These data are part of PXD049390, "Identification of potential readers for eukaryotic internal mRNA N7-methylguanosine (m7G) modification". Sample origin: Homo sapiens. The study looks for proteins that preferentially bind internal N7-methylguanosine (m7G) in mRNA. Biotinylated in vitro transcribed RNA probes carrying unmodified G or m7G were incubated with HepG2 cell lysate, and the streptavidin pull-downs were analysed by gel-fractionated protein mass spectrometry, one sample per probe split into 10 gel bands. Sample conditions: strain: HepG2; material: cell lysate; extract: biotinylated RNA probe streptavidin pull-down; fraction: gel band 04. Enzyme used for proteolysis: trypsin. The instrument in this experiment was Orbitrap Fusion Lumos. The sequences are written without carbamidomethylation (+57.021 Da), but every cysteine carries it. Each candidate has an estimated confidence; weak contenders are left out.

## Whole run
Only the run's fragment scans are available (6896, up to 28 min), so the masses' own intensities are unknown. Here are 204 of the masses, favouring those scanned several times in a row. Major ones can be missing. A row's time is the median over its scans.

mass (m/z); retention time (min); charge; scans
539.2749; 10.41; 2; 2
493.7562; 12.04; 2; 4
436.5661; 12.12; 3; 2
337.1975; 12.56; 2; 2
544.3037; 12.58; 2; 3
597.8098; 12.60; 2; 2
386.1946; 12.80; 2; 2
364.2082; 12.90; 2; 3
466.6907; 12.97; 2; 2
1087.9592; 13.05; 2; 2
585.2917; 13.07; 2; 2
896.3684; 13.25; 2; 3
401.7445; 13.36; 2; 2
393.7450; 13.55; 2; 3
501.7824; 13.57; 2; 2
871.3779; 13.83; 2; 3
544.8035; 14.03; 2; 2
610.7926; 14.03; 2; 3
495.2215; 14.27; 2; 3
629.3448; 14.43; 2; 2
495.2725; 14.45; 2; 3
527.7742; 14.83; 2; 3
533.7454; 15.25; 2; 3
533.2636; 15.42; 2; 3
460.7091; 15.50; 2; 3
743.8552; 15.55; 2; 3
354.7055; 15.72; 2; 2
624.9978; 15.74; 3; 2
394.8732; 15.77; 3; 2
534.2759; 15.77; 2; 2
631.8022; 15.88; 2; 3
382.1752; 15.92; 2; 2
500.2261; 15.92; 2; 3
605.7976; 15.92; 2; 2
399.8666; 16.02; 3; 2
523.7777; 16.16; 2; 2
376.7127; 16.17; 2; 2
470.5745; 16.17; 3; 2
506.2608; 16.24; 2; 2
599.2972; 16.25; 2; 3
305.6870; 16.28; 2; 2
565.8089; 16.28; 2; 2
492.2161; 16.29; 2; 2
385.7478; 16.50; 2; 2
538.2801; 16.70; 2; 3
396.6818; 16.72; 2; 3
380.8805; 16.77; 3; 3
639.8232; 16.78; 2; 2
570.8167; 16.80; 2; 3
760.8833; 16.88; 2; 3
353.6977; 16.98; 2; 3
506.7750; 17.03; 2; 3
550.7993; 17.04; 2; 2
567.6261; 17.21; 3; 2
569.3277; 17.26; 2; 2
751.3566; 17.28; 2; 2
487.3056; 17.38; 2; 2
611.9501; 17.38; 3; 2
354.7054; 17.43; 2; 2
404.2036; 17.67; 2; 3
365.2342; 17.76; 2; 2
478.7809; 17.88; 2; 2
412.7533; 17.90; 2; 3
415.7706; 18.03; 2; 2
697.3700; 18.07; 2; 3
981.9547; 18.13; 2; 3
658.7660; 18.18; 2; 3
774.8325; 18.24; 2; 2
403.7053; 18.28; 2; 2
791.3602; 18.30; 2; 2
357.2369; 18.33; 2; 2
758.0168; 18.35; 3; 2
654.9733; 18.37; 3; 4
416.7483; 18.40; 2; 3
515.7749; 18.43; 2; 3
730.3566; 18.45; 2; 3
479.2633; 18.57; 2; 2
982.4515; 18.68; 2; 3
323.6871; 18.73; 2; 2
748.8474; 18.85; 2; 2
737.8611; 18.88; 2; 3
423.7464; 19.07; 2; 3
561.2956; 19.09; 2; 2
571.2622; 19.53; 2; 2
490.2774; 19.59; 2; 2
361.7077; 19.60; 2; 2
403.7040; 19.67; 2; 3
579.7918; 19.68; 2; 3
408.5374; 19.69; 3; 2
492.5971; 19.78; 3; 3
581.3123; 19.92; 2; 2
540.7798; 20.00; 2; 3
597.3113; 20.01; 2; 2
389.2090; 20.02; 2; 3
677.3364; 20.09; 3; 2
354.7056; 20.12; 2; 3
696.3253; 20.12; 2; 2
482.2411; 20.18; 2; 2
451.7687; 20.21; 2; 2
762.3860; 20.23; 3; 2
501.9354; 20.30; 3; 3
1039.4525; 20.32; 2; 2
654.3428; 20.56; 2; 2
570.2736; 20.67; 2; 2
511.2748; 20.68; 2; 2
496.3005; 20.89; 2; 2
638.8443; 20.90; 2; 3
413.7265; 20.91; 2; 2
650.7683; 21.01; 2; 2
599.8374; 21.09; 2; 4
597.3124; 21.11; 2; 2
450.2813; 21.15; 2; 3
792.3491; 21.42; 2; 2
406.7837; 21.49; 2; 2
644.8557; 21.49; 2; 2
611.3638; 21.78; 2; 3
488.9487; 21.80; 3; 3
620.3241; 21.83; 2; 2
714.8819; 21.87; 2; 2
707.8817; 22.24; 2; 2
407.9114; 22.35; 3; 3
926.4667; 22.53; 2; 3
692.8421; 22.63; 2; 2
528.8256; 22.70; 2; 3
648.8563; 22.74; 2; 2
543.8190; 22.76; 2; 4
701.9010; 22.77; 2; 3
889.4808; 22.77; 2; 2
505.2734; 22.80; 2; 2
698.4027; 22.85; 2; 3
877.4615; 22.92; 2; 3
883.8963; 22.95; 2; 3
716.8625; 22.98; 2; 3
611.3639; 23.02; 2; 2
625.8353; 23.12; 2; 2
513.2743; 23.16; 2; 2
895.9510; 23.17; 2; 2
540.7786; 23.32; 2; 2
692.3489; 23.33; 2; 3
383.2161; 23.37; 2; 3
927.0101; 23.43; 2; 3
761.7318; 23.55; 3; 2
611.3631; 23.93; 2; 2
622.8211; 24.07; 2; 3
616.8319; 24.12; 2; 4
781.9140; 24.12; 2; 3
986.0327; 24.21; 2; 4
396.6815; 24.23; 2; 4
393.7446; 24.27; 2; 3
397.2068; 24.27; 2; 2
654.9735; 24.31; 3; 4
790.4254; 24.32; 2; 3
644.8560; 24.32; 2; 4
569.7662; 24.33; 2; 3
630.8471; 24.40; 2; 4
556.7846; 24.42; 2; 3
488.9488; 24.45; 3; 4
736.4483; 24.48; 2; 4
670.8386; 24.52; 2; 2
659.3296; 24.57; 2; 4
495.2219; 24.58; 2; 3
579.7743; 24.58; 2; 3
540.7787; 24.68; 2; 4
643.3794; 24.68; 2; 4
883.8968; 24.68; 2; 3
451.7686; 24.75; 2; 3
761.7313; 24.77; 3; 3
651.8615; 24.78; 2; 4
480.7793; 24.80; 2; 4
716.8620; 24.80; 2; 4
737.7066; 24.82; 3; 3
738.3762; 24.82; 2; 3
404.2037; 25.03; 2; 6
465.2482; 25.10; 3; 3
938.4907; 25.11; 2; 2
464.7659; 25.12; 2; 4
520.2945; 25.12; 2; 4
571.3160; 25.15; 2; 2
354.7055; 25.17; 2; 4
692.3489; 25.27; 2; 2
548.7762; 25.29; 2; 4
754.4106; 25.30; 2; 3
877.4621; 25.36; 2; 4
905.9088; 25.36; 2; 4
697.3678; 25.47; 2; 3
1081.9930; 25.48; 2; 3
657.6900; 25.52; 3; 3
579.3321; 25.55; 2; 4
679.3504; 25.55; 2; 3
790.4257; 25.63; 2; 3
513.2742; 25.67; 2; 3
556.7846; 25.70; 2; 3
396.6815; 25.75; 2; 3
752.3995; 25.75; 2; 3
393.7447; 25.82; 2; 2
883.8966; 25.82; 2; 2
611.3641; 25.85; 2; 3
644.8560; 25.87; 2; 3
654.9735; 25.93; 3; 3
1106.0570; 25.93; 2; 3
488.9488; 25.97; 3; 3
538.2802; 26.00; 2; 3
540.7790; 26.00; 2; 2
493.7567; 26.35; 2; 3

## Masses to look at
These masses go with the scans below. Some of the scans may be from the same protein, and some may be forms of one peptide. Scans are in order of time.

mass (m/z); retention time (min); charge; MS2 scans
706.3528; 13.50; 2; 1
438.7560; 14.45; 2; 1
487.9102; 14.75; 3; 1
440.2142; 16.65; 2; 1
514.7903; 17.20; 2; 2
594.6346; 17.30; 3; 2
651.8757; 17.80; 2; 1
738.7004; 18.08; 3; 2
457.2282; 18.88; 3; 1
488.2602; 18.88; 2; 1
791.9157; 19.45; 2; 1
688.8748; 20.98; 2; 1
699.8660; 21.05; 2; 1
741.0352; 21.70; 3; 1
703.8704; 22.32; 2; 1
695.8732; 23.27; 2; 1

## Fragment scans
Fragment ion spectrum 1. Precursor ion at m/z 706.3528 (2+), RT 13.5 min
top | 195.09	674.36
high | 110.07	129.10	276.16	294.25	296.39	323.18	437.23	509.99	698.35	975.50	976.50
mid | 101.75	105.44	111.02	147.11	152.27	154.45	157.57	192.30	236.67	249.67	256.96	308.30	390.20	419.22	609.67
Peptide: HGKNPVM[+15.9949]ELNEK
Match confidence: 0.99
Alternatives: none
Fragment matches: 147.11 is y1 | 276.16 is y2 | 390.20 is y3 | 975.50 is y8 | 195.09 is b2 | 323.18 is b3 | 437.23 is b4 | 129.10 is y1-H2O | 419.22 is b4-H2O | 674.36 is parent-CH4SO++ | 110.07 is immonium H | 976.50 is y8 13C

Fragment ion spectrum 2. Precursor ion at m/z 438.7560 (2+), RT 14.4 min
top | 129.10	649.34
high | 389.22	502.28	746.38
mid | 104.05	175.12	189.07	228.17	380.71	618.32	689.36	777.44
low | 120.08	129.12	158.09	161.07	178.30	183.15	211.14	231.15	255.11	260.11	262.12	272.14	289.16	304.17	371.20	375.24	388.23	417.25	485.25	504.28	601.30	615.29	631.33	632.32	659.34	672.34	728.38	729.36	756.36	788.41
Peptide: VKFNVNR
Match confidence: 0.99
Alternatives: none
Fragment matches: 175.12 is y1 | 289.16 is y2 | 388.23 is y3 | 502.28 is y4 | 649.34 is y5 | 777.44 is y6 | 389.22 is y6++ | 228.17 is b2 | 375.24 is b3 | 158.09 is y1-NH3 | 272.14 is y2-NH3 | 371.20 is y3-NH3 | 485.25 is y4-NH3 | 632.32 is y5-NH3 | 380.71 is y6-NH3++ | 211.14 is b2-NH3 | 262.12 is FN internal | 120.08 is immonium F
Another precursor seems to contribute: MGANSLER/2 at m/z 439.21, with 189.07 is b2 | 260.11 is b3 | 417.25 is y3 | 504.28 is y4 | 618.32 is y5 | 689.36 is y6 | 746.38 is y7

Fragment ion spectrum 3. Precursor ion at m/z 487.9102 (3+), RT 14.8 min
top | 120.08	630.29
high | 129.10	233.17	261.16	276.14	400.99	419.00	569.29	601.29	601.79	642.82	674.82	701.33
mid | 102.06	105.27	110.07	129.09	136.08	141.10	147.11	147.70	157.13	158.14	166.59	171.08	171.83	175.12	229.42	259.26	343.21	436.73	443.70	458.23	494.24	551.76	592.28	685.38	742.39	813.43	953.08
Peptide: IFVN[+0.9840]DDRHVM[+15.9949]AK
Match confidence: 0.98
Alternatives: none
Fragment matches: 147.11 is y1 | 436.73 is y7++ | 494.24 is y8++ | 551.76 is y9++ | 601.29 is y10++ | 674.82 is y11++ | 261.16 is b2 | 129.10 is y1-H2O | 569.29 is y10-CH4SO++ | 592.28 is y10-H2O++ | 642.82 is y11-CH4SO++ | 458.23 is b4-NH3 | 233.17 is a2 | 110.07 is immonium H | 120.08 is immonium F

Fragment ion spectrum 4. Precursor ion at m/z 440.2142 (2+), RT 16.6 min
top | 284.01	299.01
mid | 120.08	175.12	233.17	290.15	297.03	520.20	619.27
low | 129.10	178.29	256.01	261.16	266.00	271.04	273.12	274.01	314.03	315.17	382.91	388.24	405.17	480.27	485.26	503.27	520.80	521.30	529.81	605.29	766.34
Peptide: IFVN[+0.9840]DDR
Match confidence: 0.99
Alternatives: none
Fragment matches: 175.12 is y1 | 290.15 is y2 | 405.17 is y3 | 520.20 is y4 | 619.27 is y5 | 766.34 is y6 | 261.16 is b2 | 273.12 is y2-NH3 | 233.17 is a2 | 120.08 is immonium F

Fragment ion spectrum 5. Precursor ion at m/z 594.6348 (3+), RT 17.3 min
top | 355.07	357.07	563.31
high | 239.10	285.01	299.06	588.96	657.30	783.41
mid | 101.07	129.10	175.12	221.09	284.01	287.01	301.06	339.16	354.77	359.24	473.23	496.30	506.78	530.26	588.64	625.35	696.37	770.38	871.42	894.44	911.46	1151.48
Peptide: QQREDITQSAQ[+0.9840]HALR
Match confidence: 0.99
Alternatives: none
Fragment matches: 175.12 is y1 | 359.24 is y3 | 496.30 is y4 | 625.35 is y5 | 783.41 is y7 | 911.46 is y8 | 563.31 is y10++ | 657.30 is b5 | 770.38 is b6 | 871.42 is b7 | 894.44 is y8-NH3 | 101.07 is a1 | 588.64 is parent-H2O+++ | 588.96 is parent-NH3+++

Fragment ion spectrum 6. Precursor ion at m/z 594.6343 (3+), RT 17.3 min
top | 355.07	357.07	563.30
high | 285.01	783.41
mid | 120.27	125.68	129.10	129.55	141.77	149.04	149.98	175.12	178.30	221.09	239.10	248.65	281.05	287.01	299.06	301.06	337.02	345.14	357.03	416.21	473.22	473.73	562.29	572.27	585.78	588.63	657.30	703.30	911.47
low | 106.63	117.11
The same precursor as scan 5 and at about the same time. The peaks in common include that scan's b5, y1, y7, y8 and y10++.
Peptide: QQREDITQSAQ[+0.9840]HALR
Match confidence: 0.85
Alternatives: anything else, 0.15
Fragment matches: 175.12 is y1 | 248.65 is y4++ | 783.41 is y7 | 911.47 is y8 | 563.30 is y10++ | 657.30 is b5 | 588.63 is parent-H2O+++

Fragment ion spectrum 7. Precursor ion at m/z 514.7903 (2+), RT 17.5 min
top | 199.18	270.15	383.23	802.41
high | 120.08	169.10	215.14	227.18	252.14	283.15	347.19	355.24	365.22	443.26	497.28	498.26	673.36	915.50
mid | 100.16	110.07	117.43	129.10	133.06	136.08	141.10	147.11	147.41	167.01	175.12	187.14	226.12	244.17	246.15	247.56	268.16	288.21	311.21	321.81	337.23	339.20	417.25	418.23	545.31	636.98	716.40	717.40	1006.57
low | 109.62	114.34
Peptide: LLEQQELR
Match confidence: 0.98
Alternatives: none
Fragment matches: 175.12 is y1 | 288.21 is y2 | 417.25 is y3 | 545.31 is y4 | 673.36 is y5 | 802.41 is y6 | 915.50 is y7 | 227.18 is b2 | 199.18 is a2

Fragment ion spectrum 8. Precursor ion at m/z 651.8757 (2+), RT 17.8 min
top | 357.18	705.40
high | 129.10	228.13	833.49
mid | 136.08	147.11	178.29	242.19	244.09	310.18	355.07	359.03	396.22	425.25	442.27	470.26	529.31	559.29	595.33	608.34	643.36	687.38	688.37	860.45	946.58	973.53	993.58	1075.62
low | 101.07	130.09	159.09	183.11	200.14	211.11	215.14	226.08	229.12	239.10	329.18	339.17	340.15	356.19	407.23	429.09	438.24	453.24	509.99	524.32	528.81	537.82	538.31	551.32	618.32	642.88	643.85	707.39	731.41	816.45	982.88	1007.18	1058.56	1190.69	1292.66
Peptide: LNQ[+0.9840]LKPGLQYK
Match confidence: 0.99
Alternatives: none
Fragment matches: 147.11 is y1 | 310.18 is y2 | 438.24 is y3 | 551.32 is y4 | 608.34 is y5 | 705.40 is y6 | 833.49 is y7 | 946.58 is y8 | 1075.62 is y9 | 538.31 is y9++ | 595.33 is y10++ | 228.13 is b2 | 357.18 is b3 | 470.26 is b4 | 993.58 is b9 | 129.10 is y1-H2O | 130.09 is y1-NH3 | 688.37 is y6-NH3 | 211.11 is b2-NH3 | 339.17 is b3-H2O | 340.15 is b3-NH3 | 453.24 is b4-NH3 | 200.14 is a2 | 329.18 is a3 | 442.27 is a4 | 642.88 is parent-H2O++ | 643.36 is parent-NH3++ | 242.19 is LK internal | 244.09 is NQ[+0.9840] internal | 396.22 is PGLQ internal | 559.29 is PGLQY internal | 101.07 is immonium Q | 136.08 is immonium Y

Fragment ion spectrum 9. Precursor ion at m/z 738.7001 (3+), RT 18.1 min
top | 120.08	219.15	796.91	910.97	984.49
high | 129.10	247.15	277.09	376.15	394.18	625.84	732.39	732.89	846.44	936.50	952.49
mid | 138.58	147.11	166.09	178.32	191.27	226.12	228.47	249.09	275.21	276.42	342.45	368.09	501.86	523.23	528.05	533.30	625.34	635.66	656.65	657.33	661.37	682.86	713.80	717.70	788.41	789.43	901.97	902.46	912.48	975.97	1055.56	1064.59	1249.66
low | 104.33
Peptide: FVM[+15.9949]EVEVDGQKFQGAGSNKK
Match confidence: 0.99
Alternatives: none
Fragment matches: 147.11 is y1 | 275.21 is y2 | 533.30 is y5 | 661.37 is y7 | 789.43 is y8 | 936.50 is y9 | 1064.59 is y10 | 625.34 is y12++ | 682.86 is y13++ | 732.39 is y14++ | 796.91 is y15++ | 846.44 is y16++ | 910.97 is y17++ | 984.49 is y18++ | 247.15 is b2 | 394.18 is b3 | 523.23 is b4 | 129.10 is y1-H2O | 902.46 is y17-NH3++ | 952.49 is y18-CH4SO++ | 975.97 is y18-NH3++ | 219.15 is a2 | 249.09 is M[+15.9949]E-CO internal | 277.09 is M[+15.9949]E internal | 376.15 is VM[+15.9949]E internal | 120.08 is immonium F | 625.84 is y12++ 13C | 732.89 is y14++ 13C

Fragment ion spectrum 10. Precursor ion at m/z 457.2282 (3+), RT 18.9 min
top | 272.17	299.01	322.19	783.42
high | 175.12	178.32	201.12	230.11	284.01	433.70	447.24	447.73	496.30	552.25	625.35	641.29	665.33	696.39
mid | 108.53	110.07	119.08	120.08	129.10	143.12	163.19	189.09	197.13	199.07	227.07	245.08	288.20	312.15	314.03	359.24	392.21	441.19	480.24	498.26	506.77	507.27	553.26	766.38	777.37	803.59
Compared with scan 6, this peptide measures about 412.22 Da lighter. Shared peaks include scan 6's y1 and y7. Shifted by that mass: scan 6's b5 to 245.08 (b2 here).
Peptide: EDITQSAQ[+0.9840]HALR
Match confidence: 0.99
Alternatives: none
Fragment matches: 175.12 is y1 | 288.20 is y2 | 359.24 is y3 | 496.30 is y4 | 625.35 is y5 | 696.39 is y6 | 783.42 is y7 | 392.21 is y7++ | 506.77 is y9++ | 245.08 is b2 | 766.38 is y7-NH3 | 447.24 is y8-H2O++ | 447.73 is y8-NH3++ | 498.26 is y9-NH3++ | 227.07 is b2-H2O | 441.19 is b4-H2O | 322.19 is HAL internal | 110.07 is immonium H | 507.27 is y9++ 13C

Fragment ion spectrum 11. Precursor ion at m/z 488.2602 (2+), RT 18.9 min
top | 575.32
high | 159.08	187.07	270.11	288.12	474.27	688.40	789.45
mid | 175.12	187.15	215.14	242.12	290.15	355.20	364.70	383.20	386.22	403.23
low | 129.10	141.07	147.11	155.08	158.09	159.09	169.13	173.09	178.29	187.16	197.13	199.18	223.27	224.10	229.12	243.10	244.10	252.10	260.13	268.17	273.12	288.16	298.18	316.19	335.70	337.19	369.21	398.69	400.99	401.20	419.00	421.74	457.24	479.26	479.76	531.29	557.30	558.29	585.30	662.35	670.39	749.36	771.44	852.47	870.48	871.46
Peptide: DATLTALDR
Match confidence: 0.99
Alternatives: none
Fragment matches: 175.12 is y1 | 290.15 is y2 | 403.23 is y3 | 474.27 is y4 | 575.32 is y5 | 688.40 is y6 | 789.45 is y7 | 187.07 is b2 | 288.12 is b3 | 401.20 is b4 | 158.09 is y1-NH3 | 273.12 is y2-NH3 | 457.24 is y4-NH3 | 557.30 is y5-H2O | 558.29 is y5-NH3 | 670.39 is y6-H2O | 335.70 is y6-H2O++ | 771.44 is y7-H2O | 386.22 is y7-H2O++ | 421.74 is y8-H2O++ | 270.11 is b3-H2O | 383.20 is b4-H2O | 159.08 is a2 | 260.13 is a3 | 479.26 is parent-H2O++ | 155.08 is AT-H2O internal | 173.09 is AT internal | 187.15 is TL-CO internal | 197.13 is TL-H2O internal | 215.14 is TL internal | 229.12 is LD internal | 298.18 is TLT-H2O internal | 316.19 is TLT internal

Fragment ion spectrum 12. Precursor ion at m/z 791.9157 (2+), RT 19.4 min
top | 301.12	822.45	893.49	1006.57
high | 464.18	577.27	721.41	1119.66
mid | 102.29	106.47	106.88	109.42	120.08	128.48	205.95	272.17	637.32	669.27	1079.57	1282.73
Peptide: DGQYILATGTYKPR
Match confidence: 0.99
Alternatives: none
Fragment matches: 272.17 is y2 | 721.41 is y6 | 822.45 is y7 | 893.49 is y8 | 1006.57 is y9 | 1119.66 is y10 | 1282.73 is y11 | 301.12 is b3 | 464.18 is b4 | 577.27 is b5

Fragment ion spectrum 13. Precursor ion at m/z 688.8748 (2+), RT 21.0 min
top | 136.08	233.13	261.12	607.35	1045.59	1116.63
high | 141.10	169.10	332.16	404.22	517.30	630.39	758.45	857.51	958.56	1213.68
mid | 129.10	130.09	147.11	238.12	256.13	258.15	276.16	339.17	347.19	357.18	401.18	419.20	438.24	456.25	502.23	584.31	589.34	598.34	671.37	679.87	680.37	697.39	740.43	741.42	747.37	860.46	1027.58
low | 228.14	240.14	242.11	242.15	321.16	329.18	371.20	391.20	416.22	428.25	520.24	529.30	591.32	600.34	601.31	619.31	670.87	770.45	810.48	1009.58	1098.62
Peptide: YPASTVQILGAEK
Match confidence: 0.99
Alternatives: none
Fragment matches: 147.11 is y1 | 276.16 is y2 | 347.19 is y3 | 404.22 is y4 | 517.30 is y5 | 630.39 is y6 | 758.45 is y7 | 857.51 is y8 | 958.56 is y9 | 1045.59 is y10 | 1116.63 is y11 | 1213.68 is y12 | 607.35 is y12++ | 261.12 is b2 | 332.16 is b3 | 419.20 is b4 | 520.24 is b5 | 619.31 is b6 | 747.37 is b7 | 860.46 is b8 | 129.10 is y1-H2O | 130.09 is y1-NH3 | 258.15 is y2-H2O | 329.18 is y3-H2O | 740.43 is y7-H2O | 741.42 is y7-NH3 | 1027.58 is y10-H2O | 1098.62 is y11-H2O | 598.34 is y12-H2O++ | 401.18 is b4-H2O | 502.23 is b5-H2O | 601.31 is b6-H2O | 233.13 is a2 | 391.20 is a4 | 591.32 is a6 | 679.87 is parent-H2O++ | 141.10 is PA-CO internal | 169.10 is PA internal | 228.14 is VQ internal | 238.12 is PAS-H2O internal | 242.15 is QI internal | 256.13 is PAS internal | 357.18 is PAST internal | 371.20 is LGAE internal | 416.22 is STVQ internal | 456.25 is PASTV internal | 584.31 is PASTVQ internal | 136.08 is immonium Y | 680.37 is parent-H2O++ 13C

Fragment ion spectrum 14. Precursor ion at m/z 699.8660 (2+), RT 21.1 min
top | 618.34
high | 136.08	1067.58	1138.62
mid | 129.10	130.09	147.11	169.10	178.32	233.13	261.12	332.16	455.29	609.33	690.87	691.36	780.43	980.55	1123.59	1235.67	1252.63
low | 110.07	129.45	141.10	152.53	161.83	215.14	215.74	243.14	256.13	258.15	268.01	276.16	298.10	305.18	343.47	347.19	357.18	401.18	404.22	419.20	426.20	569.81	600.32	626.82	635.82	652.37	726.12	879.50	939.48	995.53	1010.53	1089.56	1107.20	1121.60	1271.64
Peptide: not identified

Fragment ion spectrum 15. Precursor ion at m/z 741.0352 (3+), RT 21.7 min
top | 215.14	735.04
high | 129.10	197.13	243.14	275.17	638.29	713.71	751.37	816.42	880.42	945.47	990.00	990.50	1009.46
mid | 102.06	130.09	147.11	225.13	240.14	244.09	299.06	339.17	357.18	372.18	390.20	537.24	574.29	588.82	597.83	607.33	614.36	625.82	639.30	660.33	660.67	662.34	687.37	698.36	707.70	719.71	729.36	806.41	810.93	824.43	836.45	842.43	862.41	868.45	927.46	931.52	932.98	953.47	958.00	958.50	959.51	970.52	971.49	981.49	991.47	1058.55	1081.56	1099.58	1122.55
Peptide: ELNEDKLEKLEELTM[+15.9949]DGAK
Match confidence: 0.99
Alternatives: none
Fragment matches: 147.11 is y1 | 275.17 is y3 | 390.20 is y4 | 537.24 is y5 | 638.29 is y6 | 751.37 is y7 | 880.42 is y8 | 1009.46 is y9 | 1122.55 is y10 | 625.82 is y11++ | 810.93 is y14++ | 868.45 is y15++ | 932.98 is y16++ | 990.00 is y17++ | 660.33 is y17+++ | 243.14 is b2 | 357.18 is b3 | 842.43 is b7 | 1099.58 is b9 | 129.10 is y1-H2O | 130.09 is y1-NH3 | 574.29 is y6-CH4SO | 687.37 is y7-CH4SO | 816.42 is y8-CH4SO | 862.41 is y8-H2O | 945.47 is y9-CH4SO | 1058.55 is y10-CH4SO | 836.45 is y15-CH4SO++ | 958.00 is y17-CH4SO++ | 981.49 is y17-NH3++ | 225.13 is b2-H2O | 339.17 is b3-H2O | 824.43 is b7-H2O | 953.47 is b8-H2O | 1081.56 is b9-H2O | 597.83 is b10-H2O++ | 662.34 is b11-H2O++ | 102.06 is a1 | 215.14 is a2 | 719.71 is parent-CH4SO+++ | 735.04 is parent-H2O+++ | 244.09 is NE internal | 372.18 is LEE internal | 660.67 is y17+++ 13C | 958.50 is y17-CH4SO++ 13C | 990.50 is y17++ 13C

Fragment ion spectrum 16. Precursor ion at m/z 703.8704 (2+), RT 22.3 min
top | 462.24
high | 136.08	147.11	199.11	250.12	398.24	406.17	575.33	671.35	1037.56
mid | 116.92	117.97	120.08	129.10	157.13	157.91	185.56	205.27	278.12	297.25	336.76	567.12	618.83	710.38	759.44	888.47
Peptide: NYQLELALPAM[+15.9949]K
Match confidence: 0.99
Alternatives: none
Fragment matches: 147.11 is y1 | 462.24 is y4 | 575.33 is y5 | 278.12 is b2 | 406.17 is b3 | 129.10 is y1-H2O | 398.24 is y4-CH4SO | 250.12 is a2 | 136.08 is immonium Y

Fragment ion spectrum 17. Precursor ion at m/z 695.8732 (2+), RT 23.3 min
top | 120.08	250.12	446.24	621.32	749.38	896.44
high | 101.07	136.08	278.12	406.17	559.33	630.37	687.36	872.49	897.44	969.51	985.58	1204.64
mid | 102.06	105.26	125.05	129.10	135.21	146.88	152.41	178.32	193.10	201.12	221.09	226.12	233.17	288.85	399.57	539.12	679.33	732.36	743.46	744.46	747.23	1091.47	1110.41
Relative to scan 16, the neutral mass is about 15.99 Da lighter. Shared peaks include scan 16's b2 and b3. Shifted by that mass: that scan's y4 to 446.24, y5 to 559.33.
Peptide: NYQLELALPAMK
Match confidence: 0.99
Alternatives: none
Fragment matches: 446.24 is y4 | 559.33 is y5 | 630.37 is y6 | 743.46 is y7 | 872.49 is y8 | 985.58 is y9 | 278.12 is b2 | 406.17 is b3 | 129.10 is y1-H2O | 250.12 is a2 | 687.36 is parent-NH3++ | 101.07 is immonium Q | 102.06 is immonium E | 136.08 is immonium Y
Another precursor seems to contribute: DKNEQAFEEVFQNANFR/3 at m/z 695.99, with 621.32 is y5 | 749.38 is y6 | 896.44 is y7 | 1091.47 is b9

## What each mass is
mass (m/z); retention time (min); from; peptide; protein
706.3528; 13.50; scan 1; HGKNPVM[+15.9949]ELNEK; ILF3
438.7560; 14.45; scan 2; VKFNVNR; NOP56
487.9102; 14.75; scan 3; IFVN[+0.9840]DDRHVM[+15.9949]AK; ILF3
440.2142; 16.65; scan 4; IFVN[+0.9840]DDR; ILF3
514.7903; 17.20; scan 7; LLEQQELR; NOL10
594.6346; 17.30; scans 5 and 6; QQREDITQSAQ[+0.9840]HALR; ILF3
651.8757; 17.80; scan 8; LNQ[+0.9840]LKPGLQYK; ILF3
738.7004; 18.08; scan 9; FVM[+15.9949]EVEVDGQKFQGAGSNKK; ILF3
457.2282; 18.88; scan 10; EDITQSAQ[+0.9840]HALR; ILF3
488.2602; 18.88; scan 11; DATLTALDR; HADHA
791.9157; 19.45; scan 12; DGQYILATGTYKPR; NOL10
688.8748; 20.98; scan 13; YPASTVQILGAEK; NOP56
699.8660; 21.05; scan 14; unknown; -
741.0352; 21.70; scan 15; ELNEDKLEKLEELTM[+15.9949]DGAK; NOP56
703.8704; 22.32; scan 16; NYQLELALPAM[+15.9949]K; RIGI
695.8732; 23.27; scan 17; NYQLELALPAMK; RIGI

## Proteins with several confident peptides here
- Scans 1, 3, 4, 5, 6, 8, 9 and 10: 7 peptides of Interleukin enhancer-binding factor 3 (ILF3, Q12906). These scans cover residues 6-17, 309-323, 409-419, 524-535 and 555-574 of its 894 residues.
- Scans 2, 13 and 15: 3 peptides of Nucleolar protein 56 (NOP56, O00567). These scans cover residues 157-163, 222-240 and 321-333 of its 594 residues.
- Scans 7 and 12: 2 peptides of Nucleolar protein 10 (NOL10, Q9BSC4). These scans cover residues 63-76 and 523-530 of its 688 residues.